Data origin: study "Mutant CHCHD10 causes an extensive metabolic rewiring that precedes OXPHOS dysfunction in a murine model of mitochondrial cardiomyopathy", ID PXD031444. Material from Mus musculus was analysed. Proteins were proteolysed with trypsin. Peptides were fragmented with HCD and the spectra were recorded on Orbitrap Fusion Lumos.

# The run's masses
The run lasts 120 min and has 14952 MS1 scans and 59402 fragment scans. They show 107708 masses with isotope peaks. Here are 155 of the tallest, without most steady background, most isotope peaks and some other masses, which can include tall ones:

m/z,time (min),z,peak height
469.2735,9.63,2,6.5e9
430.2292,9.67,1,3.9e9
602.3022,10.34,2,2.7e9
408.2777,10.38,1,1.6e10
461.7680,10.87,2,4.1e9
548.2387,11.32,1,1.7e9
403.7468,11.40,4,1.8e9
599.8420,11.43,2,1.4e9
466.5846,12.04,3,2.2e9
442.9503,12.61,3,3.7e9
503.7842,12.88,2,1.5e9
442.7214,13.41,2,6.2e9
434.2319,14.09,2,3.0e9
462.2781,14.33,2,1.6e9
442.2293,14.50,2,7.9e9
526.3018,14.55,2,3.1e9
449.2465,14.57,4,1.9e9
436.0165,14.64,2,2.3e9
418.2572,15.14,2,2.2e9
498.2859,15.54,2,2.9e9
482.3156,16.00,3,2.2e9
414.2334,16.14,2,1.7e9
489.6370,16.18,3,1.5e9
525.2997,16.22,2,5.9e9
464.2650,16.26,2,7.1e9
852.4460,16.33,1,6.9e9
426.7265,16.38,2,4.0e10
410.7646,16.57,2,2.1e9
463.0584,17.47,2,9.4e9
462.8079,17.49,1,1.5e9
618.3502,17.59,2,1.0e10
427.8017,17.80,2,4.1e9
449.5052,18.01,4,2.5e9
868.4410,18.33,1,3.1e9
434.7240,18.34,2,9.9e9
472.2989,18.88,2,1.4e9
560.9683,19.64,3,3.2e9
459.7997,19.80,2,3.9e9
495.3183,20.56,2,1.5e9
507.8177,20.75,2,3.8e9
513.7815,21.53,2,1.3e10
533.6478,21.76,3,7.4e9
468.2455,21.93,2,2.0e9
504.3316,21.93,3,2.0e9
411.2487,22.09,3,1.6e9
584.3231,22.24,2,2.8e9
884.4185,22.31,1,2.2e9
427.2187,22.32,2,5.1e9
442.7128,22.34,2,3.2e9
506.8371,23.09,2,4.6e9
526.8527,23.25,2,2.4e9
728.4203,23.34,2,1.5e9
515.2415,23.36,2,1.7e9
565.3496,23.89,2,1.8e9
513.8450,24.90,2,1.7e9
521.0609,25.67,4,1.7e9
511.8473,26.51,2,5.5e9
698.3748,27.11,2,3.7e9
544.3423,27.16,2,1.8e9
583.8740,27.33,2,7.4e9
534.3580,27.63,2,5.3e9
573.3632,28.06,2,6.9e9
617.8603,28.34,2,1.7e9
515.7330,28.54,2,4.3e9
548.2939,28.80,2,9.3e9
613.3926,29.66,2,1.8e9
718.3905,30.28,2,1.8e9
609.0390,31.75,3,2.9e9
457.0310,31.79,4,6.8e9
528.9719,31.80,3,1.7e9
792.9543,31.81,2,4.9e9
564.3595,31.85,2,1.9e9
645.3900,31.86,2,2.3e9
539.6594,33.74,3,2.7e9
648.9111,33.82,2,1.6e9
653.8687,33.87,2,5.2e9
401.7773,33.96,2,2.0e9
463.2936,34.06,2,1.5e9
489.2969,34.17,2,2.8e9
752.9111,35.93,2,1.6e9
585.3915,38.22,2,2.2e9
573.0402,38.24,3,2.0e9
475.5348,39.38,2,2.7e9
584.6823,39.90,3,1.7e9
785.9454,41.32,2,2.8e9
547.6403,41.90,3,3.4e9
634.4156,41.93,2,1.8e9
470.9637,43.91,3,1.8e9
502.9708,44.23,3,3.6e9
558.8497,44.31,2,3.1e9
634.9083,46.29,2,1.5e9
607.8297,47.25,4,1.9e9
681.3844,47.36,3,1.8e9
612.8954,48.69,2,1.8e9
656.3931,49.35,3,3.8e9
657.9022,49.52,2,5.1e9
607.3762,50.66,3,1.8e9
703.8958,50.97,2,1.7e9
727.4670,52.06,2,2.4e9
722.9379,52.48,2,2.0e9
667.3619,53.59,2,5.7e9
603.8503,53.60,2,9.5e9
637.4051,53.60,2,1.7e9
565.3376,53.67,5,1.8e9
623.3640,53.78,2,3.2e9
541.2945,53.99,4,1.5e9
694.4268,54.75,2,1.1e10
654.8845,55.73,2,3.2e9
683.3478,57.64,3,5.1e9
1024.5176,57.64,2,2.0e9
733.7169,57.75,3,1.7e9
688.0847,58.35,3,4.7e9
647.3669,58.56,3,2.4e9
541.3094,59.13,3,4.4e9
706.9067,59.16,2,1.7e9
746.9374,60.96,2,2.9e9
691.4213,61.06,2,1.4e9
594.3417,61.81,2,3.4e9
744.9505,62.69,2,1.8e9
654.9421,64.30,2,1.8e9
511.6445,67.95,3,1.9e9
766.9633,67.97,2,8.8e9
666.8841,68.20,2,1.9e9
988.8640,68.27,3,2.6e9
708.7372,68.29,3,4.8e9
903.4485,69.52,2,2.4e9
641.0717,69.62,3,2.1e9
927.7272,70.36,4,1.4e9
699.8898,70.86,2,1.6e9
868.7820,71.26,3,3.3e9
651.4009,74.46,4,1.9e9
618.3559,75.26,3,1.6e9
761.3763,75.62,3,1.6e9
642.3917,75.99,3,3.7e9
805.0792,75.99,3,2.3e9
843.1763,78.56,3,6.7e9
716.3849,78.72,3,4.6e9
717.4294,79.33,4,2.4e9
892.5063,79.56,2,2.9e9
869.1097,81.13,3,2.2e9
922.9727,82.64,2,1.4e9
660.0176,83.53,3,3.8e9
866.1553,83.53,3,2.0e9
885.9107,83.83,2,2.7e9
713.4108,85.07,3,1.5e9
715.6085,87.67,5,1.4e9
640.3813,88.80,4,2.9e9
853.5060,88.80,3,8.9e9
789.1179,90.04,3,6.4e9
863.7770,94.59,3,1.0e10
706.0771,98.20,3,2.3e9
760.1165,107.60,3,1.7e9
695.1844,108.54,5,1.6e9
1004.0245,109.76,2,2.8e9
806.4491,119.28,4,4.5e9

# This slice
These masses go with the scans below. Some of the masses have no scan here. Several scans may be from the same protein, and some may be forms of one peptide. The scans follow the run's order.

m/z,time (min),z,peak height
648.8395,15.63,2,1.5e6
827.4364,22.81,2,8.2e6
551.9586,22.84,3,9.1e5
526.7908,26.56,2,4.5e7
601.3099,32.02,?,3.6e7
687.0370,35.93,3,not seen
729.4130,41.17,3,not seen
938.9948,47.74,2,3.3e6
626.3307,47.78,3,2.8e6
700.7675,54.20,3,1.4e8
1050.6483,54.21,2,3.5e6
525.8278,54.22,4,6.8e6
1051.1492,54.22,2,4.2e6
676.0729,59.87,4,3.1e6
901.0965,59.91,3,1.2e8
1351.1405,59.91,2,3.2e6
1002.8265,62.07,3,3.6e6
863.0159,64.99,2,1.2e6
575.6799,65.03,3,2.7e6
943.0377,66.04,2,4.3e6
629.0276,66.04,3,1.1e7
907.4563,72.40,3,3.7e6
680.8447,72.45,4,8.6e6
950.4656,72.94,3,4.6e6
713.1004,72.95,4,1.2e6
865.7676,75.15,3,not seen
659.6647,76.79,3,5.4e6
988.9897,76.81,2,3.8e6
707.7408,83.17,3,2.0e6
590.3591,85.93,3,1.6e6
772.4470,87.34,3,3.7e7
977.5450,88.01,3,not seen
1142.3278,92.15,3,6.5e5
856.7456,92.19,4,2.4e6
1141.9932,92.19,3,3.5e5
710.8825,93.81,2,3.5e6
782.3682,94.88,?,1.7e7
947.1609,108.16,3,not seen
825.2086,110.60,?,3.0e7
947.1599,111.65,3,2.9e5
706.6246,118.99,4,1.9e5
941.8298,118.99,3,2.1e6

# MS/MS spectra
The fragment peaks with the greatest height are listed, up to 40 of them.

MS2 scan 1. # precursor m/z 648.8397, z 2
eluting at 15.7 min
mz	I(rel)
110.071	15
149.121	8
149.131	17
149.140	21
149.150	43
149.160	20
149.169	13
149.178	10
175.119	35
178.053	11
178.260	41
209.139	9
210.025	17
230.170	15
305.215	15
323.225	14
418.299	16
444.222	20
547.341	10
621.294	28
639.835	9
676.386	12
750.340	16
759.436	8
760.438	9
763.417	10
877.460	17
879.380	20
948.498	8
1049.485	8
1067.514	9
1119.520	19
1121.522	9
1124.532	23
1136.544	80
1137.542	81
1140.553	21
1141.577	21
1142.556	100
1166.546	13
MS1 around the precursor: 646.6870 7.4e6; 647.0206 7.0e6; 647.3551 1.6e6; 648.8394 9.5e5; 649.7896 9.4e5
Interpreted peaks: {"y1": 175.119, "tag ion": 305.215, "b1": 418.299, "b2": 547.341, "y6": 621.294, "p-18^2": 639.835, "b3": 676.386, "y7": 750.340, "b4": 763.417, "b5": 877.460, "y8": 879.380, "b6": 948.498}
Best hit: [TMTpro]-LEESNASSR - 99%

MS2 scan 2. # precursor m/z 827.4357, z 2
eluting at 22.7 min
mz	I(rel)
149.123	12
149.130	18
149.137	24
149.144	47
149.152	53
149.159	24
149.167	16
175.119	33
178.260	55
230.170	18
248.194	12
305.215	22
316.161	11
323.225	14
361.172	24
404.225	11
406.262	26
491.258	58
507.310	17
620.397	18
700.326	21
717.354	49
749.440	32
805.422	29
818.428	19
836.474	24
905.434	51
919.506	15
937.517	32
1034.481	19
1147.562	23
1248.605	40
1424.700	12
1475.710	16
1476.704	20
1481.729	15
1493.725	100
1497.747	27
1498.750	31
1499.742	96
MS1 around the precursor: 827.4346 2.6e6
Interpreted peaks: {"y1": 175.119, "tag ion": 305.215, "y3-17": 316.161, "y4": 404.225, "b1": 406.262, "y5": 491.258, "b2": 507.310, "b3": 620.397, "y7-17": 700.326, "y7": 717.354, "b4": 749.440, "p-18^2": 818.428, "b5": 836.474, "y9": 905.434, "b6-18": 919.506, "b6": 937.517, "y10": 1034.481, "y11": 1147.562, "y12": 1248.605}
Best hit: [TMTpro]-TTLESTPESASAR - 99%

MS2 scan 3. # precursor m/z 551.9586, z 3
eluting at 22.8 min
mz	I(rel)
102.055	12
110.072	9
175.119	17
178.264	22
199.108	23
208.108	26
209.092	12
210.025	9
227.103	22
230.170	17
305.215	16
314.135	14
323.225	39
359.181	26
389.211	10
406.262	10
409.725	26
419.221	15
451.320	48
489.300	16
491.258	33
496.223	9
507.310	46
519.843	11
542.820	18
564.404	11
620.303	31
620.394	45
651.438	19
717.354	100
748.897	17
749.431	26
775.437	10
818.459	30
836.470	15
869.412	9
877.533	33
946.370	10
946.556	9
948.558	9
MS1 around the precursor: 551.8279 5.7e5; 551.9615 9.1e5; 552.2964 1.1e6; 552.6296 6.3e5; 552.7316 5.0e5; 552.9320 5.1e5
The same neutral mass as scan 2, in a different charge state and at about the same time. Shared peaks include that scan's b1, b2, b3, b4, b5, y1, y5 and y7.
Interpreted peaks: {"Imm-E": 102.055, "y1": 175.119, "int(TP)": 199.108, "int(PE-18)": 209.092, "int(PE)": 227.103, "tag ion": 305.215, "int(PES)": 314.135, "y7^2": 359.181, "b1": 406.262, "b2-18": 489.300, "y5": 491.258, "b2": 507.310, "y6": 620.303, "b3": 620.394, "y7": 717.354, "b4": 749.431, "b5-18": 818.459, "b5": 836.470}
Best hit: [TMTpro]-TTLESTPESASAR - 99%

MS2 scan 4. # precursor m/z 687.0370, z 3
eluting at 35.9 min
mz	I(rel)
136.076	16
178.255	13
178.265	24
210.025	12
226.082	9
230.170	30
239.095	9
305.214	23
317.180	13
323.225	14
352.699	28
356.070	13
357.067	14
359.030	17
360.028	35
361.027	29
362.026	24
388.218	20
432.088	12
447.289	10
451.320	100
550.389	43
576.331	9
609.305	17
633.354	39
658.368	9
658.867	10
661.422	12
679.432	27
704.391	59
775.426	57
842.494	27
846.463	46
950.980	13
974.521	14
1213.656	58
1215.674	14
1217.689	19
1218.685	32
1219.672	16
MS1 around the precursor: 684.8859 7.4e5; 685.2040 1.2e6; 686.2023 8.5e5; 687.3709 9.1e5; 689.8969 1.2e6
Interpreted peaks: {"Imm-Y": 136.076, "tag ion": 305.214, "b2": 447.289, "y1": 451.320, "y2": 550.389, "b3": 576.331, "b4": 633.354, "y3-18": 661.422, "y3": 679.432, "b5": 704.391, "b6": 775.426, "y4": 842.494, "b7": 846.463, "b8": 974.521}
Best hit: [TMTpro]-AAEGAAAQNEYEVK[TMTpro] - 99%

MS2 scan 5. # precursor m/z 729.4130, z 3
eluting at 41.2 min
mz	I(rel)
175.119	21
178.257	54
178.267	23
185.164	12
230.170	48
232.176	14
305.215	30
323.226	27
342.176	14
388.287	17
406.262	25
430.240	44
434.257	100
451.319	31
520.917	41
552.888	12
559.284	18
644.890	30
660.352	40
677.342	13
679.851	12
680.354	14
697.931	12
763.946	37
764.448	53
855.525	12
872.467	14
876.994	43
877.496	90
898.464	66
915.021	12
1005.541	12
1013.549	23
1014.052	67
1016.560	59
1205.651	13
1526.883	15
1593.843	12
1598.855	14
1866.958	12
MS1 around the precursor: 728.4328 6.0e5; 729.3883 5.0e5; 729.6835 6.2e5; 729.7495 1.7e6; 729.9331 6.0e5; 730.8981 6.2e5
Interpreted peaks: {"y1": 175.119, "tag ion": 305.215, "y3-17": 342.176, "a1": 406.262, "y4": 430.240, "b1": 434.257, "y5": 559.284, "b6^2": 644.890, "b3": 660.352, "y11^2": 763.946, "y11^2+i": 764.448, "int(PEPVK[TMTpro])": 855.525, "y13^2": 876.994, "y13^2+i": 877.496, "y8": 898.464, "y11": 1526.883}
Best hit: [TMTpro]-EPEPVK[TMTpro]PLEEAPSR - 90%

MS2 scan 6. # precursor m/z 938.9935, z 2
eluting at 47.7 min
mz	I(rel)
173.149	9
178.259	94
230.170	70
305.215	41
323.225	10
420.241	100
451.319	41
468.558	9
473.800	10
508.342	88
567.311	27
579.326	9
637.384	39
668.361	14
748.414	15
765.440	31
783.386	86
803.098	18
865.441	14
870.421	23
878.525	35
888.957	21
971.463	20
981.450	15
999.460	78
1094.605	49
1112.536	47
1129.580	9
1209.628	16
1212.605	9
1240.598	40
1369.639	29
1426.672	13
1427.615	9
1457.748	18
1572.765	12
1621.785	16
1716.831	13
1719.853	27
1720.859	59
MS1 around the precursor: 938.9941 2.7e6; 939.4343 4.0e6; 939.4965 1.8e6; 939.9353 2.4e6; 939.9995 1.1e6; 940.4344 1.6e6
Interpreted peaks: {"tag ion": 305.215, "b1": 420.241, "y1": 451.319, "y2": 508.342, "b2": 567.311, "y3": 637.384, "b3": 668.361, "y4-17": 748.414, "y4": 765.440, "b4": 783.386, "b5": 870.421, "y5": 878.525, "a6": 971.463, "b6-18": 981.450, "b6": 999.460, "y7": 1094.605, "b7": 1112.536, "y8": 1209.628, "a8": 1212.605, "b8": 1240.598, "b9": 1369.639, "b10": 1426.672, "y10": 1457.748}
Best hit: [TMTpro]-DFTDSQ[Deamidated]LQEGK[TMTpro] - 99%

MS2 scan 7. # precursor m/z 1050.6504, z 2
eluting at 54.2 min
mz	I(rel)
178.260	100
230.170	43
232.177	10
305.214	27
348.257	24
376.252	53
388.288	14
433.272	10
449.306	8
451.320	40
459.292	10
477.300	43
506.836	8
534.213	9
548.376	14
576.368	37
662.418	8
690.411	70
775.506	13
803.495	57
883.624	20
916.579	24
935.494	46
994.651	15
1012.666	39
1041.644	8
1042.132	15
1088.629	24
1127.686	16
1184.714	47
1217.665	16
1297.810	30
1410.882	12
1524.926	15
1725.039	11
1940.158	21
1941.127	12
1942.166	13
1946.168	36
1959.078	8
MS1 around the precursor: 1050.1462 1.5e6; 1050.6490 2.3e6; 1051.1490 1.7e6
Interpreted peaks: {"tag ion": 305.214, "a1": 348.257, "b1": 376.252, "a2": 449.306, "y1": 451.320, "b2-18": 459.292, "b2": 477.300, "a3": 548.376, "b3": 576.368, "a4": 662.418, "b4": 690.411, "a5": 775.506, "b5": 803.495, "y2": 883.624, "b6": 916.579, "y3-18": 994.651, "y3": 1012.666, "p-18^2": 1041.644, "p-17^2": 1042.132, "b8": 1088.629, "y4": 1127.686, "y5": 1184.714, "b9": 1217.665, "y7": 1410.882, "y8": 1524.926, "y10": 1725.039}
Best hit: [TMTpro]-ATVNLLGDEK[TMTpro]K[TMTpro] - 99%

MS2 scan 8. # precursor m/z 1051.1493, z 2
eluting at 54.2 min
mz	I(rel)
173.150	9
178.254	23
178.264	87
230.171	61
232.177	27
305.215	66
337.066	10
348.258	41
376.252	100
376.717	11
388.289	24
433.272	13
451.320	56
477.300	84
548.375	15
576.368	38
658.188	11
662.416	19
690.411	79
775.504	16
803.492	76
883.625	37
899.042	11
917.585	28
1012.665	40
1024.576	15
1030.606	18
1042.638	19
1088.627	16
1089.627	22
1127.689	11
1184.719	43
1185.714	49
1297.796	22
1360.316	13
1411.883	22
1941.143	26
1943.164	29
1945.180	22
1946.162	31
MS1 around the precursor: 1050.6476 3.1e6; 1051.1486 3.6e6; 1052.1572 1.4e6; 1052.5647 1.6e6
Interpreted peaks: {"tag ion": 305.215, "a1": 348.258, "b1": 376.252, "y1": 451.320, "b2": 477.300, "a3": 548.375, "b3": 576.368, "a4": 662.416, "b4": 690.411, "a5": 775.504, "b5": 803.492, "y2": 883.625, "y3": 1012.665, "b8": 1088.627, "b8+i": 1089.627, "y4": 1127.689, "y5": 1184.719, "y5+i": 1185.714, "y6": 1297.796}
Best hit: [TMTpro]-ATVNLLGDEK[TMTpro]K[TMTpro] with an M+1 precursor - 99%

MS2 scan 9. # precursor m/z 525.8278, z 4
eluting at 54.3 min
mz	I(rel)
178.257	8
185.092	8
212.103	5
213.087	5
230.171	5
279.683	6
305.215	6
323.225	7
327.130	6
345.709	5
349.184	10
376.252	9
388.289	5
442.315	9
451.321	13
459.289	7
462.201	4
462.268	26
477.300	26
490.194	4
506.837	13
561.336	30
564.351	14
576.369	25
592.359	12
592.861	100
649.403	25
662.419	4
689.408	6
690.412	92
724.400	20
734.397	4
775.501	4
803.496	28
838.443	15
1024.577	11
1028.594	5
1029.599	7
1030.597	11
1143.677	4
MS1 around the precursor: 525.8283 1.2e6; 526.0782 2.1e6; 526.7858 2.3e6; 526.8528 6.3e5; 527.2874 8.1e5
Same neutral mass as scan 7, at another charge and at about the same time. Shared peaks include scan 7's b1, b2, b3, b4, b5 and y1.
Interpreted peaks: {"tag ion": 305.215, "b1": 376.252, "y2^2": 442.315, "y1": 451.321, "b2-18": 459.289, "b2": 477.300, "y3^2": 506.837, "y4^2": 564.351, "b3": 576.369, "y5^2": 592.861, "y6^2": 649.403, "a4": 662.419, "b4": 690.412, "int(GDEK[TMTpro])": 734.397, "a5": 775.501, "b5": 803.496}
Best hit: [TMTpro]-ATVNLLGDEK[TMTpro]K[TMTpro] - 99%

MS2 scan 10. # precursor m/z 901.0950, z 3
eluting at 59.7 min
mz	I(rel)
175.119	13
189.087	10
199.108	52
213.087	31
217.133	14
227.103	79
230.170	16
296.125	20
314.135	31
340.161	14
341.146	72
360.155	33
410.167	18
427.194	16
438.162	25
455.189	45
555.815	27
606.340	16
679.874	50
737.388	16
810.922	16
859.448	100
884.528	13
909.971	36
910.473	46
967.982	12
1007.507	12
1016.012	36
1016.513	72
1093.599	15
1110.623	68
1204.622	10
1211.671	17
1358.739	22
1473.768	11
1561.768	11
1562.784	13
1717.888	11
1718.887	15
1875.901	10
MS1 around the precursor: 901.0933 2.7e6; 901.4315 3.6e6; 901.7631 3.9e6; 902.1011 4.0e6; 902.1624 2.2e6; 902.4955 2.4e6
Interpreted peaks: {"y1": 175.119, "a2": 189.087, "int(TP)": 199.108, "int(PD)": 213.087, "int(PE)": 227.103, "b3-18": 296.125, "b3": 314.135, "int(PEN)": 341.146, "int(PFD)": 360.155, "int(PENN)": 455.189, "y6^2": 555.815, "y7^2": 606.340, "y8^2": 679.874, "y9^2": 737.388, "y10^2": 810.922, "y11^2": 859.448, "y4": 884.528, "y12^2": 909.971, "y12^2+i": 910.473, "y14-17^2": 1007.507, "y14^2": 1016.012, "y14^2+i": 1016.513, "y6-17": 1093.599, "y6": 1110.623, "y7": 1211.671, "y8": 1358.739, "y9": 1473.768, "y11": 1717.888, "y11+i": 1718.887}
Best hit: DTPENNPDTPFDFTPENYK[TMTpro]R - 98%

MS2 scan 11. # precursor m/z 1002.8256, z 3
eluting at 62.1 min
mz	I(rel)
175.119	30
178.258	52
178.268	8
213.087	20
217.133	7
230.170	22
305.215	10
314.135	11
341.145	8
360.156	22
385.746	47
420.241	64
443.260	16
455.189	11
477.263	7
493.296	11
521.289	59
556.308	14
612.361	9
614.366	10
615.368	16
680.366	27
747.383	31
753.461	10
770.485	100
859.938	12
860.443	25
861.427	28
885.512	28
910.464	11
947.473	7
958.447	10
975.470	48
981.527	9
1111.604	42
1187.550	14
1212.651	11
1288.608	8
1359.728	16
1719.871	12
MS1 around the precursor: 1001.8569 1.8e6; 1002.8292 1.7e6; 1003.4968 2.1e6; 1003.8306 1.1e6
Interpreted peaks: {"y1": 175.119, "int(PD)": 213.087, "tag ion": 305.215, "int(PDT)": 314.135, "int(PEN)": 341.145, "int(PFD)": 360.156, "y3^2": 385.746, "b1": 420.241, "y4^2": 443.260, "int(PENN)": 455.189, "a2": 493.296, "b2": 521.289, "y6^2": 556.308, "y8^2": 680.366, "b4": 747.383, "y3-17": 753.461, "y3": 770.485, "y11^2": 859.938, "b5": 861.427, "y4": 885.512, "y12^2": 910.464, "a6": 947.473, "b6-17": 958.447, "b6": 975.470, "y6": 1111.604, "b8": 1187.550, "y7": 1212.651, "b9": 1288.608, "y8": 1359.728}
Best hit: [TMTpro]-DTPENNPDTPFDFTPEN[Deamidated]YK[TMTpro]R - 99%

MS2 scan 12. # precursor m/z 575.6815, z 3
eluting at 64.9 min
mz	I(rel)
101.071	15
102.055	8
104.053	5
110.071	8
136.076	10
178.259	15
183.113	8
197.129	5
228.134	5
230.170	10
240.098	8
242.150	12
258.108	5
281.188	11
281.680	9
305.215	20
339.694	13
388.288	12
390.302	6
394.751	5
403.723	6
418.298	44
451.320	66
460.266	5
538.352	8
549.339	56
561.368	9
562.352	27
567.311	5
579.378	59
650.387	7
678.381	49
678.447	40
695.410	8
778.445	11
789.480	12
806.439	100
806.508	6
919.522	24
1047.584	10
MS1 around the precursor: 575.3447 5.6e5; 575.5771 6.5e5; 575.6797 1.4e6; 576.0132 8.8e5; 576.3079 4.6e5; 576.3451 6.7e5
Interpreted peaks: {"Imm-Q": 101.071, "Imm-E": 102.055, "Imm-M": 104.053, "int(QV)": 228.134, "int(EQ-18)": 240.098, "int(QL)": 242.150, "int(EQ)": 258.108, "y2-17^2": 281.680, "tag ion": 305.215, "a1": 390.302, "b1": 418.298, "y1": 451.320, "b2": 549.339, "y2-18": 561.368, "y2-17": 562.352, "y2": 579.378, "a3": 650.387, "b3": 678.381, "y3": 678.447, "a4": 778.445, "y4-17": 789.480, "b4": 806.439, "y4": 806.508, "b5": 919.522, "b6": 1047.584}
Best hit: [TMTpro]-LMEQLQVQK[TMTpro] - 99%

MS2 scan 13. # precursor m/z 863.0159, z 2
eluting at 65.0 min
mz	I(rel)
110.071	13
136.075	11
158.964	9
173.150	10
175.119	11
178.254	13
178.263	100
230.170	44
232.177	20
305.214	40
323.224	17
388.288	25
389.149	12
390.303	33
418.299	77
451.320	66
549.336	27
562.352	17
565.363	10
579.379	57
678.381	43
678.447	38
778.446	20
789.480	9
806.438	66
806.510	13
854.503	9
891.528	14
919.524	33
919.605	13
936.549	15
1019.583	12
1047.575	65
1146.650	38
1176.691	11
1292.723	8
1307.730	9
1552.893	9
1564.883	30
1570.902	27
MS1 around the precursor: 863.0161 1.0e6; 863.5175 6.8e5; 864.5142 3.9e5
The same neutral mass as scan 12, at another charge and at about the same time. Shared peaks include that scan's b3, b4, b5, b6, y1, y2, y3 and y4.
Interpreted peaks: {"tag ion": 305.214, "int(MEQ)": 389.149, "a1": 390.303, "b1": 418.299, "y1": 451.320, "b2": 549.336, "y2-17": 562.352, "y2": 579.379, "b3": 678.381, "y3": 678.447, "a4": 778.446, "y4-17": 789.480, "b4": 806.438, "y4": 806.510, "p-17^2": 854.503, "a5": 891.528, "b5": 919.524, "a6": 1019.583, "b6": 1047.575, "b7": 1146.650, "y7": 1176.691, "y8": 1307.730}
Best hit: [TMTpro]-LMEQLQVQK[TMTpro] - 99%

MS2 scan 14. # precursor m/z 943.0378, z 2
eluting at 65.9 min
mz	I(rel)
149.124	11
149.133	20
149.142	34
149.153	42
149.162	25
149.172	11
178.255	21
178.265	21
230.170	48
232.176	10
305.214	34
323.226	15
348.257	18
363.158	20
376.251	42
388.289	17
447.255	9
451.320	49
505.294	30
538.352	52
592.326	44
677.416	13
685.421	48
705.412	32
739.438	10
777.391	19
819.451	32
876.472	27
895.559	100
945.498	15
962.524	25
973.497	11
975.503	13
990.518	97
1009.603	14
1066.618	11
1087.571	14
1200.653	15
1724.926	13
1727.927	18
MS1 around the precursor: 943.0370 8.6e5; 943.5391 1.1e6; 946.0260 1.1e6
Interpreted peaks: {"tag ion": 305.214, "a1": 348.257, "b1": 376.251, "y1": 451.320, "b2": 505.294, "y2": 538.352, "b3": 592.326, "a4": 677.416, "y3": 685.421, "b4": 705.412, "b5": 819.451, "b6": 876.472, "y5": 895.559, "a7": 962.524, "b7-17": 973.497, "b7": 990.518, "y6": 1009.603, "y7": 1066.618, "b8": 1087.571, "b9": 1200.653}
Best hit: [TMTpro]-AESLNGNPLFSK[TMTpro] - 99%

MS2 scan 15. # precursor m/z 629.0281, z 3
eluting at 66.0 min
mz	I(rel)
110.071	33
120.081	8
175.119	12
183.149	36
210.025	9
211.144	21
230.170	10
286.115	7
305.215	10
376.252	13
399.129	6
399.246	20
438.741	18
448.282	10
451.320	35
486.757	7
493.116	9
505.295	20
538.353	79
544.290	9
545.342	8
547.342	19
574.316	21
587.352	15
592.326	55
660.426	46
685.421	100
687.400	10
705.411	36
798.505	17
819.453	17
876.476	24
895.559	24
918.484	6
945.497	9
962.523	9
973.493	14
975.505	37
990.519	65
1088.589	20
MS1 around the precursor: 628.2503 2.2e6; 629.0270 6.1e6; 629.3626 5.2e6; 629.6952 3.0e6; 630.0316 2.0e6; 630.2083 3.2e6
Same neutral mass as scan 14, in a different charge state and at about the same time. Recurring here: scan 14's b4, b5, b6, b7, y1, y2, y3 and y5.
Interpreted peaks: {"Imm-F": 120.081, "int(PL-28)": 183.149, "int(PL)": 211.144, "int(NGN)": 286.115, "tag ion": 305.215, "b1": 376.252, "y5^2": 448.282, "y1": 451.320, "b2": 505.295, "y2": 538.353, "b3-18": 574.316, "b3": 592.326, "y3": 685.421, "b4-18": 687.400, "b4": 705.411, "y4": 798.505, "b5": 819.453, "b6": 876.476, "y5": 895.559, "a7": 962.523, "b7-17": 973.493, "b7": 990.519}
Best hit: [TMTpro]-AESLNGNPLFSK[TMTpro] - 99%

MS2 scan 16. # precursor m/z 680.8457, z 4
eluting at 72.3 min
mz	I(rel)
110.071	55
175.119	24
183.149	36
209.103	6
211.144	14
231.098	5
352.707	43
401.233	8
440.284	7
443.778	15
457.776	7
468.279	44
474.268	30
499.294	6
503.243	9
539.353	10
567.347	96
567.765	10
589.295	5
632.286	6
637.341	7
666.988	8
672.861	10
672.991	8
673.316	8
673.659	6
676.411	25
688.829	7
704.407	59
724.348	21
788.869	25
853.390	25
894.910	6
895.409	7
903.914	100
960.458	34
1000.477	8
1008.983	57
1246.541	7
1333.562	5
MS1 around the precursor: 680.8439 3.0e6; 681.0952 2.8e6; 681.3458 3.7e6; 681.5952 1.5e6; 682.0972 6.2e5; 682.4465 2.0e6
Interpreted peaks: {"Imm-H": 110.071, "y1": 175.119, "int(PL-28)": 183.149, "int(PL)": 211.144, "int(TE)": 231.098, "b3^2": 352.707, "b4^2": 401.233, "a1": 440.284, "b5^2": 457.776, "b1": 468.279, "y4": 474.268, "b6-18^2": 499.294, "y8^2": 503.243, "a2": 539.353, "b2": 567.347, "y9^2": 567.765, "y5": 589.295, "y10^2": 632.286, "b8^2": 637.341, "b9^2": 672.861, "y17^3": 672.991, "a3": 676.411, "y11^2": 688.829, "b3": 704.407, "y12^2": 724.348, "y13^2": 788.869, "y14^2": 853.390, "y15-18^2": 894.910, "y15-17^2": 895.409, "y15^2": 903.914, "y16^2": 960.458, "y17-17^2": 1000.477, "y17^2": 1008.983, "y10-17": 1246.541}
Best hit: [TMTpro]-YVHPLTEEAIEEMERDGLER - 99%

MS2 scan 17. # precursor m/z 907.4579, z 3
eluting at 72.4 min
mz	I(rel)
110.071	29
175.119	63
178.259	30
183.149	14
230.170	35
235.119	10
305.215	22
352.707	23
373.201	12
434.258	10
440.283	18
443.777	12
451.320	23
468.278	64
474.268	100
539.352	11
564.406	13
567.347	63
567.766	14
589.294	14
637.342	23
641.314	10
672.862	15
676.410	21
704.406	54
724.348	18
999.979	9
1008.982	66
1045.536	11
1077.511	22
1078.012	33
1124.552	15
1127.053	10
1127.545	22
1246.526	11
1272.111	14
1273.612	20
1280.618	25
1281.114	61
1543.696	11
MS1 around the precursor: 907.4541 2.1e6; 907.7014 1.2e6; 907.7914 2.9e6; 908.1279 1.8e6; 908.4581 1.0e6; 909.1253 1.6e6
Same neutral mass as scan 16, at another charge and at about the same time. Shared peaks include scan 16's b8^2, b9^2, y1, y4, y5, y9^2, y12^2 and y17^2.
Interpreted peaks: {"Imm-H": 110.071, "y1": 175.119, "int(HP)": 235.119, "tag ion": 305.215, "b3^2": 352.707, "y6^2": 373.201, "a1": 440.283, "b1": 468.278, "y4": 474.268, "a2": 539.352, "b2": 567.347, "y9^2": 567.766, "y5": 589.294, "b8^2": 637.342, "int(PLTEEA)": 641.314, "b9^2": 672.862, "a3": 676.410, "b3": 704.406, "y12^2": 724.348, "y17-18^2": 999.979, "y17^2": 1008.982, "y18^2": 1077.511, "y18^2+i": 1078.012, "y19^2": 1127.053, "y19^2+i": 1127.545}
Best hit: [TMTpro]-YVHPLTEEAIEEMERDGLER - 99%

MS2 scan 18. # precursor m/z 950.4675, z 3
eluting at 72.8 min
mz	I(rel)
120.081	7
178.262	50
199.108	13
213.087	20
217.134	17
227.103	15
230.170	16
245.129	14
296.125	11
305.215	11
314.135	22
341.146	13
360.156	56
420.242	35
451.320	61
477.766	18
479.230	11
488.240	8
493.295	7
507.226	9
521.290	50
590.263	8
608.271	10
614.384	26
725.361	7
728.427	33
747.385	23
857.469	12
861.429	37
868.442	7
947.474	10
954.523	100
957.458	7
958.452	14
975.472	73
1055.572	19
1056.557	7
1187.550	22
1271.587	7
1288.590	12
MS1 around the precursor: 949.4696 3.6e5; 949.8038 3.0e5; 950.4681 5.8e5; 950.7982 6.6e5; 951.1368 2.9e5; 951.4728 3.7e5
Compared with scan 11, this peptide measures about 157.07 Da lighter. Recurring here: that scan's b1, b2, b4, b5, b6, b8 and b9. Shifted by that mass, divided by the ion's charge: scan 11's y4 to 728.427 (y3 here), y6 to 954.523 (y5 here), y6^2 to 477.766 (y5^2 here), y7 to 1055.572 (y6 here).
Interpreted peaks: {"Imm-F": 120.081, "int(TP)": 199.108, "int(PD)": 213.087, "int(PF-28)": 217.134, "int(PE)": 227.103, "int(PF)": 245.129, "int(PDT-18)": 296.125, "tag ion": 305.215, "int(PDT)": 314.135, "int(PEN)": 341.146, "int(PFD)": 360.156, "b1": 420.242, "y1": 451.320, "y5^2": 477.766, "a2": 493.295, "int(PFDF)": 507.226, "b2": 521.290, "int(PFDFT)": 608.271, "y2": 614.384, "y3": 728.427, "b4": 747.385, "y4": 857.469, "b5": 861.429, "a6": 947.474, "y5": 954.523, "b6-18": 957.458, "b6-17": 958.452, "b6": 975.472, "y6": 1055.572, "b8": 1187.550, "b9": 1288.590}
Best hit: [TMTpro]-DTPENNPDTPFDFTPENYK[TMTpro] - 99%

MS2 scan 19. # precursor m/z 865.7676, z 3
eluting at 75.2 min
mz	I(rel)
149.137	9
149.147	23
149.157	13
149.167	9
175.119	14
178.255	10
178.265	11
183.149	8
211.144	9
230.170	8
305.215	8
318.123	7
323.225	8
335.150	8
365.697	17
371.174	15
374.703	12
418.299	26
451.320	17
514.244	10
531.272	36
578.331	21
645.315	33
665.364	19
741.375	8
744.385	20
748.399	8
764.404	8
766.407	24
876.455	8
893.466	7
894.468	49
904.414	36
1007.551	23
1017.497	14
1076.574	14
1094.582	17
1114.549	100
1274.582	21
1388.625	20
Interpreted peaks: {"y1": 175.119, "int(PL-28)": 183.149, "int(PL)": 211.144, "tag ion": 305.215, "y2-17": 318.123, "y2": 335.150, "int(C[Carbamidomethyl]PL)": 371.174, "b1": 418.299, "y4-17": 514.244, "y4": 531.272, "b2": 578.331, "y5": 645.315, "b3": 665.364, "y6": 744.385, "b4-18": 748.399, "b4": 766.407, "b5-18": 876.455, "b5": 894.468, "y7": 904.414, "b6": 1007.551, "y8": 1017.497, "b7-18": 1076.574, "b7": 1094.582, "y9": 1114.549, "y10": 1274.582, "y11": 1388.625}
Best hit: [TMTpro]-LC[Carbamidomethyl]STQLSLNC[Carbamidomethyl]PLC[Carbamidomethyl]VNPVC[Carbamidomethyl]R - 99%

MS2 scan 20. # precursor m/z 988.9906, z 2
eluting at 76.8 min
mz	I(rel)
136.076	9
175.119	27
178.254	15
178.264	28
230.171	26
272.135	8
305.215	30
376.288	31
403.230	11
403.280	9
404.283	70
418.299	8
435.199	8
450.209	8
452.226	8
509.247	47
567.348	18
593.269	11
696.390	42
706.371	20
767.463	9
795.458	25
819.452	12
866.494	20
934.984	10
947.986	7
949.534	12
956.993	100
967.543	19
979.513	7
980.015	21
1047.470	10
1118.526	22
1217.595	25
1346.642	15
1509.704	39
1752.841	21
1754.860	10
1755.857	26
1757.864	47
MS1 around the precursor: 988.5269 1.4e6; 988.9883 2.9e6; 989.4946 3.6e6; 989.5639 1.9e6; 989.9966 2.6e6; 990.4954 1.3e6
Interpreted peaks: {"Imm-Y": 136.076, "y1": 175.119, "y2-17": 272.135, "tag ion": 305.215, "a1": 376.288, "b1": 404.283, "y3-17": 435.199, "y3": 452.226, "b2": 567.348, "b3": 696.390, "a4": 767.463, "b4": 795.458, "b5": 866.494, "b6-18": 949.534, "p-64^2": 956.993, "b6": 967.543, "y9-64": 1118.526, "y10-64": 1217.595, "y11-64": 1346.642, "y12-64": 1509.704}
Best hit: [TMTpro]-VYEVATFYTM[Oxidation]YNR - 99%

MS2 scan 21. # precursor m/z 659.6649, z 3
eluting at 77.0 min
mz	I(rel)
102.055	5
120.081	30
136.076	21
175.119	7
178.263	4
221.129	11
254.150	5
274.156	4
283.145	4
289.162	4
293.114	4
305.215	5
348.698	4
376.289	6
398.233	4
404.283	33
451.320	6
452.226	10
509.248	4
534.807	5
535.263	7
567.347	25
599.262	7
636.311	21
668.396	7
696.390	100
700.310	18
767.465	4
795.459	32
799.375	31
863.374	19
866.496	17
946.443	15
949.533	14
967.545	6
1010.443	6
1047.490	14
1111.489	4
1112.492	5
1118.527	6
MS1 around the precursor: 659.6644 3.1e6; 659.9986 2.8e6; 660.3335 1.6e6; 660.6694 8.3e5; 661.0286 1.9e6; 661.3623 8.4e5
Same neutral mass as scan 20, at another charge and at about the same time. The peaks in common include scan 20's b1, b2, b3, b4, b5, b6, y1 and y3.
Interpreted peaks: {"Imm-E": 102.055, "Imm-F": 120.081, "Imm-Y": 136.076, "y1": 175.119, "y2": 289.162, "int(YE)": 293.114, "tag ion": 305.215, "a1": 376.289, "b1": 404.283, "y3": 452.226, "y4-64": 535.263, "b2": 567.347, "y4": 599.262, "y5-64": 636.311, "a3": 668.396, "b3": 696.390, "y5": 700.310, "a4": 767.465, "b4": 795.459, "y6-64": 799.375, "y6": 863.374, "b5": 866.496, "y7-64": 946.443, "b6-18": 949.533, "b6": 967.545, "y7": 1010.443, "y8-64": 1047.490, "y8": 1111.489, "y8+i": 1112.492, "y9-64": 1118.527}
Best hit: [TMTpro]-VYEVATFYTM[Oxidation]YNR - 99%

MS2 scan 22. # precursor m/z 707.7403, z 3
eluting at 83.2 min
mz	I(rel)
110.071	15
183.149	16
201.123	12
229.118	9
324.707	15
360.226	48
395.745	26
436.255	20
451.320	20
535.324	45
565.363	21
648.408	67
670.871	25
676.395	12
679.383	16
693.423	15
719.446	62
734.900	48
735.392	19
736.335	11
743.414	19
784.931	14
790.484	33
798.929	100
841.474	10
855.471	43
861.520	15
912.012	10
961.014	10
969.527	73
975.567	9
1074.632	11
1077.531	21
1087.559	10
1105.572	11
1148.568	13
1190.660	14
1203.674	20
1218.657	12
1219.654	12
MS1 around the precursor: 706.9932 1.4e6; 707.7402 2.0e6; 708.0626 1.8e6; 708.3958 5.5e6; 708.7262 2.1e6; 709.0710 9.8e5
Interpreted peaks: {"y1": 451.320, "y2": 565.363, "y3-17": 676.395, "y3": 693.423, "b7-18": 855.471, "b9-18": 1087.559, "b9": 1105.572, "a10": 1190.660, "b10": 1218.657, "b10+i": 1219.654}
Best hit: LFLDRDLMTLPIQNK[TMTpro] - 90%

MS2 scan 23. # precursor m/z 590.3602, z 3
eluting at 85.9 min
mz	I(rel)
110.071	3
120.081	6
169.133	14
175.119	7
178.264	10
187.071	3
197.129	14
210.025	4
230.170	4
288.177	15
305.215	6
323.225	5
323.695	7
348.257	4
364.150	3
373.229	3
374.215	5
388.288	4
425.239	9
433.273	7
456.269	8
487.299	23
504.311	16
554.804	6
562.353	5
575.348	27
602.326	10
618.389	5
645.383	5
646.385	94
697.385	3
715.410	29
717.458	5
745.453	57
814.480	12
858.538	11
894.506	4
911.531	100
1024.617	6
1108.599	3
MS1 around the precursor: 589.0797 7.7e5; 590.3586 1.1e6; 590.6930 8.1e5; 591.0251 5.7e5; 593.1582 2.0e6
Interpreted peaks: {"int(PV-28)": 169.133, "y1": 175.119, "int(PV)": 197.129, "tag ion": 305.215, "y3": 374.215, "int(PVLD)": 425.239, "b1": 433.273, "y8^2": 456.269, "y4": 487.299, "b2": 504.311, "b3": 575.348, "y5": 602.326, "a4": 618.389, "b4": 646.385, "y6": 715.410, "a5": 717.458, "b5": 745.453, "y7": 814.480, "b6": 858.538, "y8-17": 894.506, "y8": 911.531, "y9": 1024.617}
Best hit: [TMTpro]-QAAAVLPVLDLAQR - 99%

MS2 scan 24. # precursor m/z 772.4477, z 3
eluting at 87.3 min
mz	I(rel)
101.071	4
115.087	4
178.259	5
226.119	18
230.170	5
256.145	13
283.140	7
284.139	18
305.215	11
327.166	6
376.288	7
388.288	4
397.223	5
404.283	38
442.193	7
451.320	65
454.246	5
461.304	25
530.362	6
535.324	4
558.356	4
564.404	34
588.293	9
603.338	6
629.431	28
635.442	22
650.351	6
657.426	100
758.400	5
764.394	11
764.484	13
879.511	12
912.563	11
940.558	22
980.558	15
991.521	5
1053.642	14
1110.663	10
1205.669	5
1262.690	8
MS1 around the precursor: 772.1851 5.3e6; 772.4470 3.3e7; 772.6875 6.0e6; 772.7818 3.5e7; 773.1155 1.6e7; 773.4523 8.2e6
Interpreted peaks: {"Imm-Q": 101.071, "int(PQ)": 226.119, "int(PW-28)": 256.145, "int(GPQ)": 283.140, "int(PW)": 284.139, "tag ion": 305.215, "int(PQT)": 327.166, "a1": 376.288, "int(PWL)": 397.223, "b1": 404.283, "int(PQTD)": 442.193, "y1": 451.320, "int(PWLG)": 454.246, "b2": 461.304, "a3": 530.362, "b3": 558.356, "y2": 564.404, "y8^2": 603.338, "a4": 629.431, "y3": 635.442, "b4": 657.426, "y4": 764.484, "y5": 879.511, "a6": 912.563, "b6": 940.558, "y6": 980.558, "b7": 1053.642, "b8": 1110.663, "y8": 1205.669, "y9": 1262.690}
Best hit: [TMTpro]-VGPVPWLGPQTDEAIK[TMTpro] - 99%

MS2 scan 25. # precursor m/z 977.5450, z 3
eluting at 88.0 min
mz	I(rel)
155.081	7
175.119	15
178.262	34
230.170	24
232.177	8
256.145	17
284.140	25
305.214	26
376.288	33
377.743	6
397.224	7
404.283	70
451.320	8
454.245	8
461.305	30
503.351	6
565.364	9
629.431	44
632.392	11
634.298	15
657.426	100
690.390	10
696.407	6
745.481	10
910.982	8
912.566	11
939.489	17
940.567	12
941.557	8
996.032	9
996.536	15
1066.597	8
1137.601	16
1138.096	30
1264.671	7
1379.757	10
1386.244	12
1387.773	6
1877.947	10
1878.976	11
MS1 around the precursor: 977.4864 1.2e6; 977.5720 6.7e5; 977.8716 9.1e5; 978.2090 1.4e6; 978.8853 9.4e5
Compared with scan 24, the neutral mass is about 615.29 Da heavier. Shared peaks include scan 24's b1, b2, b4 and b6. Shifted by that mass, divided by the ion's charge: scan 24's y1 to 1066.597 (y6 here), y4 to 1379.757 (y9 here), y8^2 to 910.982 (y13^2 here).
Interpreted peaks: {"int(GP)": 155.081, "y1": 175.119, "int(PW-28)": 256.145, "int(PW)": 284.140, "tag ion": 305.214, "a1": 376.288, "int(PWL)": 397.224, "b1": 404.283, "int(PWLG)": 454.245, "b2": 461.305, "a4": 629.431, "y5": 634.298, "b4": 657.426, "y9^2": 690.390, "y13^2": 910.982, "a6": 912.566, "y14^2": 939.489, "b6": 940.567, "y15^2": 996.032, "y15^2+i": 996.536, "y6": 1066.597, "y17^2": 1137.601, "y17^2+i": 1138.096, "y9": 1379.757}
Best hit: [TMTpro]-VGPVPWLGPQTDEAIK[TMTpro]GLC[Carbamidomethyl]ER - 99%
Apparently also in the isolation window: [TMTpro]-VVELPK[TMTpro]TEEGLGFNIMGGK[TMTpro] (3+), giving y1 451.320, b2 503.351, y3 565.364, b3 632.392, y4 696.407, b4 745.481

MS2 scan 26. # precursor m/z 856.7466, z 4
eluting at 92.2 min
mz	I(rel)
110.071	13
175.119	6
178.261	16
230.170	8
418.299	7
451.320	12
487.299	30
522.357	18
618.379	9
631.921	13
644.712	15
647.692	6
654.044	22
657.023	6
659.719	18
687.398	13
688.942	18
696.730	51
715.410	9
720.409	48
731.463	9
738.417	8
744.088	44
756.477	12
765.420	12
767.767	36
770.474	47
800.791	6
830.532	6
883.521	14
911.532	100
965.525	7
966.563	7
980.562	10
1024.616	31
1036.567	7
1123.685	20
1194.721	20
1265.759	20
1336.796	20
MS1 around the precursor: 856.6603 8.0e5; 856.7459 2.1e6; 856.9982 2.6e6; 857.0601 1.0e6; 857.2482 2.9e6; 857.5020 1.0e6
Relative to scan 23, this peptide measures about 1654.90 Da heavier. Shared peaks include scan 23's y1, y4, y6, y8 and y9.
Interpreted peaks: {"Imm-H": 110.071, "y1": 175.119, "b1": 418.299, "y4": 487.299, "b3": 618.379, "b6^2": 631.921, "b12^3": 654.044, "b7^2": 688.942, "b13^3": 696.730, "y6": 715.410, "b14^3": 720.409, "b4": 731.463, "b15^3": 744.088, "b16^3": 767.767, "b8^2": 770.474, "b17^3": 800.791, "b5": 830.532, "b10^2": 883.521, "y8": 911.532, "b12^2": 980.562, "y9": 1024.616, "y10": 1123.685, "y11": 1194.721, "y12": 1265.759, "y13": 1336.796}
Best hit: [TMTpro]-IEAIVK[TMTpro]NYPEGHQAAAVLPVLDLAQR - 99%

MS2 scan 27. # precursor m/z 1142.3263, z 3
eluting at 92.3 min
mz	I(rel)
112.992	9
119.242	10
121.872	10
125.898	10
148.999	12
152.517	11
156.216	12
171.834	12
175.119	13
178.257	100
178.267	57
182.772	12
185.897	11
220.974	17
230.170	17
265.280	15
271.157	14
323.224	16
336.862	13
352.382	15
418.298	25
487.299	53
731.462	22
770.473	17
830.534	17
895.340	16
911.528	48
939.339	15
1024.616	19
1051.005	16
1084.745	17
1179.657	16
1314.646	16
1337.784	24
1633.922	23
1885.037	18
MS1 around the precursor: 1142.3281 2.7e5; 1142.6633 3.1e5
Interpreted peaks: {"y1": 175.119, "b1": 418.298, "y4": 487.299, "b4": 731.462, "b8^2": 770.473, "b5": 830.534, "y8": 911.528, "y9": 1024.616, "y18": 1885.037}
Best hit: [TMTpro]-IEAIVK[TMTpro]NYPEGHQAAAVLPVLDLAQR with an M+1 precursor - 90%

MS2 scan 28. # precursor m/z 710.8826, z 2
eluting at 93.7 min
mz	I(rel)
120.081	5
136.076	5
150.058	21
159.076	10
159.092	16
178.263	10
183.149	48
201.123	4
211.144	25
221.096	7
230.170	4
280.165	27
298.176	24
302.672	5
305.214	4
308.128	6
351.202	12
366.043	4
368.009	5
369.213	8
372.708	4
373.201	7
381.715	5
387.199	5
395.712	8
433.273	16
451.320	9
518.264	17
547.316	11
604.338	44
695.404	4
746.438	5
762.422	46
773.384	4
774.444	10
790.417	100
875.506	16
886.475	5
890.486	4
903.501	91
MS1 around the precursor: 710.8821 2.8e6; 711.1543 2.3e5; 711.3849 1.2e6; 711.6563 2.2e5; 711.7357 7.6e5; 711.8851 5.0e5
Interpreted peaks: {"y1": 150.058, "int(SA)": 159.076, "Imm-W": 159.092, "int(LP-28)": 183.149, "int(IS)": 201.123, "int(LP)": 211.144, "y2": 221.096, "int(PIS-18)": 280.165, "int(PIS)": 298.176, "tag ion": 305.214, "y3": 308.128, "int(PISA)": 369.213, "b1": 433.273, "y5": 518.264, "b2": 547.316, "b3": 604.338, "a4": 762.422, "b4-17": 773.384, "b4": 790.417, "a5": 875.506, "b5-17": 886.475, "b5": 903.501}
Best hit: [TMTpro]-QNGWLPISAM - 99%

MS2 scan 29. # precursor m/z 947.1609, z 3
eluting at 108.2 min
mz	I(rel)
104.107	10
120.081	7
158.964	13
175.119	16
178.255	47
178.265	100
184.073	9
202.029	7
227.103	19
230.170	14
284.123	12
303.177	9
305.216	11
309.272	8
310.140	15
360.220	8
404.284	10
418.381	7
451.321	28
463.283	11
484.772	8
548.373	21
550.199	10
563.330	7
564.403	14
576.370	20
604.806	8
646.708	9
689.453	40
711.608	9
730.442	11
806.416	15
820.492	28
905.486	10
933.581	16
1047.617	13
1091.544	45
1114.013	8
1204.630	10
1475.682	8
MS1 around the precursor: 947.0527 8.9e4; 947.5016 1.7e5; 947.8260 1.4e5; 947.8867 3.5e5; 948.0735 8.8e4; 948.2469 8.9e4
Interpreted peaks: {"Imm-F": 120.081, "y1": 175.119, "int(PE)": 227.103, "int(GPE)": 284.123, "y2": 303.177, "tag ion": 305.216, "b2": 463.283, "a3": 548.373, "y4": 563.330, "b3": 576.370, "b4": 689.453, "y6": 806.416, "b5": 820.492, "y7": 905.486, "b6": 933.581, "b7": 1047.617, "y9": 1091.544, "y10": 1204.630}
Best hit: [TMTpro]-TGILMLNM[Oxidation]GGPETLGEVQDFLQR - 99%

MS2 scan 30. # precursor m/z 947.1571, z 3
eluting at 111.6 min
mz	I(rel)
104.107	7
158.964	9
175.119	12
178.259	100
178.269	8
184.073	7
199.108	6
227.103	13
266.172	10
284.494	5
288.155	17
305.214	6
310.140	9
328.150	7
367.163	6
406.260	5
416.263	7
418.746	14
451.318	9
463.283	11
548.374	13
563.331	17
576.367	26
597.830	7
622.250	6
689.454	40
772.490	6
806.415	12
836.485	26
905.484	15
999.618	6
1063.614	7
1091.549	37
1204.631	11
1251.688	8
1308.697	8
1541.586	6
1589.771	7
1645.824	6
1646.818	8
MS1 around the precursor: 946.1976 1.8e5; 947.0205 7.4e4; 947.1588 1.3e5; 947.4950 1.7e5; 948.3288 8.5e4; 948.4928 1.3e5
Same precursor as scan 29, but 3 min later. A modification may sit on another residue here, which would move the fragments between the two sites. Shared peaks include scan 29's b3, b4, y1, y4, y6, y7, y9 and y10.
Interpreted peaks: {"y1": 175.119, "int(PE-28)": 199.108, "int(PE)": 227.103, "tag ion": 305.214, "int(PET-18)": 310.140, "int(PET)": 328.150, "b1": 406.260, "y3": 416.263, "b2": 463.283, "a3": 548.374, "y4": 563.331, "b3": 576.367, "b4": 689.454, "b5-64": 772.490, "y6": 806.415, "b5": 836.485, "y7": 905.484, "b7-64": 999.618, "b7": 1063.614, "y9": 1091.549, "y10": 1204.631, "b10": 1308.697, "y15": 1645.824, "y15+i": 1646.818}
Best hit: [TMTpro]-TGILM[Oxidation]LNMGGPETLGEVQDFLQR - 99%

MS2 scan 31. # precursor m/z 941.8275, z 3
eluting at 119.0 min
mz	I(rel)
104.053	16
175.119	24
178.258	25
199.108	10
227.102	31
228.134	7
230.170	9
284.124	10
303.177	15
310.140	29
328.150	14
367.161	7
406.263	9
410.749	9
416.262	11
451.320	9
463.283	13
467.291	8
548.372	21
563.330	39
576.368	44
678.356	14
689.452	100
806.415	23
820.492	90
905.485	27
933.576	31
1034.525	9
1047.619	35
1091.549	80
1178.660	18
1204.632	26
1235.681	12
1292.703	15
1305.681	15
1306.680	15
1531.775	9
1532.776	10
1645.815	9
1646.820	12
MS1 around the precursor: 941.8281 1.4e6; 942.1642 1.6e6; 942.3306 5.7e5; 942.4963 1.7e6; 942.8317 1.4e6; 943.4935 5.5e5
Compared with scan 30, the neutral mass is about 15.99 Da lighter. The peaks in common include that scan's y1, y3, y4, y6, y7, y9, y10 and y15. Shifted by that mass: scan 30's b5 to 820.492, b7 to 1047.619, b10 to 1292.703.
Interpreted peaks: {"Imm-M": 104.053, "y1": 175.119, "int(PE-28)": 199.108, "int(PE)": 227.102, "int(LN)": 228.134, "int(GPE)": 284.124, "y2": 303.177, "int(PET-18)": 310.140, "int(PET)": 328.150, "b1": 406.263, "y3": 416.262, "b2": 463.283, "a3": 548.372, "y4": 563.330, "b3": 576.368, "y5": 678.356, "b4": 689.452, "y6": 806.415, "b5": 820.492, "y7": 905.485, "b6": 933.576, "y8": 1034.525, "b7": 1047.619, "y9": 1091.549, "b8": 1178.660, "y10": 1204.632, "b9": 1235.681, "b10": 1292.703, "y11": 1305.681, "y11+i": 1306.680, "y13": 1531.775, "y13+i": 1532.776, "y15": 1645.815, "y15+i": 1646.820}
Best hit: [TMTpro]-TGILMLNMGGPETLGEVQDFLQR - 99%

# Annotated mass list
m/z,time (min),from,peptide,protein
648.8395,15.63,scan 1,[TMTpro]-LEESNASSR,Ppp1r3a
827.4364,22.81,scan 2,[TMTpro]-TTLESTPESASAR,Ppp1r3a
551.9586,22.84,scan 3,[TMTpro]-TTLESTPESASAR,Ppp1r3a
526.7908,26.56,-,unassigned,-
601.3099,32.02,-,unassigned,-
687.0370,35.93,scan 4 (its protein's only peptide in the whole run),[TMTpro]-AAEGAAAQNEYEVK[TMTpro],Ddx24 (rests on one peptide)
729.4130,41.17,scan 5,[TMTpro]-EPEPVK[TMTpro]PLEEAPSR,Ppp1r3a
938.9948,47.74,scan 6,[TMTpro]-DFTDSQ[Deamidated]LQEGK[TMTpro],Tagln
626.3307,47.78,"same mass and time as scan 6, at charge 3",[TMTpro]-DFTDSQ[Deamidated]LQEGK[TMTpro],Tagln
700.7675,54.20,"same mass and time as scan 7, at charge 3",[TMTpro]-ATVNLLGDEK[TMTpro]K[TMTpro],Reep5
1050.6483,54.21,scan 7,[TMTpro]-ATVNLLGDEK[TMTpro]K[TMTpro],Reep5
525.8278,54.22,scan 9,[TMTpro]-ATVNLLGDEK[TMTpro]K[TMTpro],Reep5
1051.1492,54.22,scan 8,[TMTpro]-ATVNLLGDEK[TMTpro]K[TMTpro] with an M+1 precursor,Reep5
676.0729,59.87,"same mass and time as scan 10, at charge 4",DTPENNPDTPFDFTPENYK[TMTpro]R,Ndufv2
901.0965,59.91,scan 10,DTPENNPDTPFDFTPENYK[TMTpro]R,Ndufv2
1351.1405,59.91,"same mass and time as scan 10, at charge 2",DTPENNPDTPFDFTPENYK[TMTpro]R,Ndufv2
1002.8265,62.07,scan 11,[TMTpro]-DTPENNPDTPFDFTPEN[Deamidated]YK[TMTpro]R,Ndufv2
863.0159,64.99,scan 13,[TMTpro]-LMEQLQVQK[TMTpro],Ppp1r3a
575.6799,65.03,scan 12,[TMTpro]-LMEQLQVQK[TMTpro],Ppp1r3a
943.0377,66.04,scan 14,[TMTpro]-AESLNGNPLFSK[TMTpro],Fech
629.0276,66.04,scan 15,[TMTpro]-AESLNGNPLFSK[TMTpro],Fech
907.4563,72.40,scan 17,[TMTpro]-YVHPLTEEAIEEMERDGLER,Fech
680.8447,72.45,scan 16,[TMTpro]-YVHPLTEEAIEEMERDGLER,Fech
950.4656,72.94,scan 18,[TMTpro]-DTPENNPDTPFDFTPENYK[TMTpro],Ndufv2
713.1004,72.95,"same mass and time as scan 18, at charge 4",[TMTpro]-DTPENNPDTPFDFTPENYK[TMTpro],Ndufv2
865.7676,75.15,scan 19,[TMTpro]-LC[Carbamidomethyl]STQLSLNC[Carbamidomethyl]PLC[Carbamidomethyl]VNPVC[Carbamidomethyl]R,Fech
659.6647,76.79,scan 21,[TMTpro]-VYEVATFYTM[Oxidation]YNR,Ndufv2
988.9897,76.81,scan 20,[TMTpro]-VYEVATFYTM[Oxidation]YNR,Ndufv2
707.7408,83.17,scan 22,LFLDRDLMTLPIQNK[TMTpro],Fech
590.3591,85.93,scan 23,[TMTpro]-QAAAVLPVLDLAQR,Ndufv2
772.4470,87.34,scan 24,[TMTpro]-VGPVPWLGPQTDEAIK[TMTpro],Fech
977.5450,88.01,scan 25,[TMTpro]-VGPVPWLGPQTDEAIK[TMTpro]GLC[Carbamidomethyl]ER,Fech
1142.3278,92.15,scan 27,[TMTpro]-IEAIVK[TMTpro]NYPEGHQAAAVLPVLDLAQR with an M+1 precursor,Ndufv2
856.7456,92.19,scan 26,[TMTpro]-IEAIVK[TMTpro]NYPEGHQAAAVLPVLDLAQR,Ndufv2
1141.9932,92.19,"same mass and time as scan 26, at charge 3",[TMTpro]-IEAIVK[TMTpro]NYPEGHQAAAVLPVLDLAQR,Ndufv2
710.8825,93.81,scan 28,[TMTpro]-QNGWLPISAM,Ndufv2
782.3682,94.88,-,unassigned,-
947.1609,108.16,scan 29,[TMTpro]-TGILMLNM[Oxidation]GGPETLGEVQDFLQR,Fech
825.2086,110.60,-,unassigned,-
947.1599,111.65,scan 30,[TMTpro]-TGILM[Oxidation]LNMGGPETLGEVQDFLQR,Fech
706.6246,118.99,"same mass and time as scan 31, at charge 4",[TMTpro]-TGILMLNMGGPETLGEVQDFLQR,Fech
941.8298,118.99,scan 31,[TMTpro]-TGILMLNMGGPETLGEVQDFLQR,Fech

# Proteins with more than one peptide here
- Scans 1, 2, 3, 5, 12 and 13: 4 peptides of Protein phosphatase 1 regulatory subunit 3A (Ppp1r3a, Q99MR9). These scans cover residues 121-129, 238-251, 485-493 and 712-724 of its 1089 residues.
- Scans 10, 11, 18, 20, 21, 23, 26, 27 and 28: 6 peptides of NADH dehydrogenase [ubiquinone] flavoprotein 2, mitochondrial (Ndufv2, Q9D6J6). These scans cover residues 42-97 and 111-123 of its 248 residues.
- Scans 14, 15, 16, 17, 19, 22, 24, 25, 29, 30 and 31: 7 peptides of Ferrochelatase, mitochondrial (Fech, P22315). These scans cover residues 68-105, 164-183, 304-324, 367-378 and 393-411 of its 422 residues.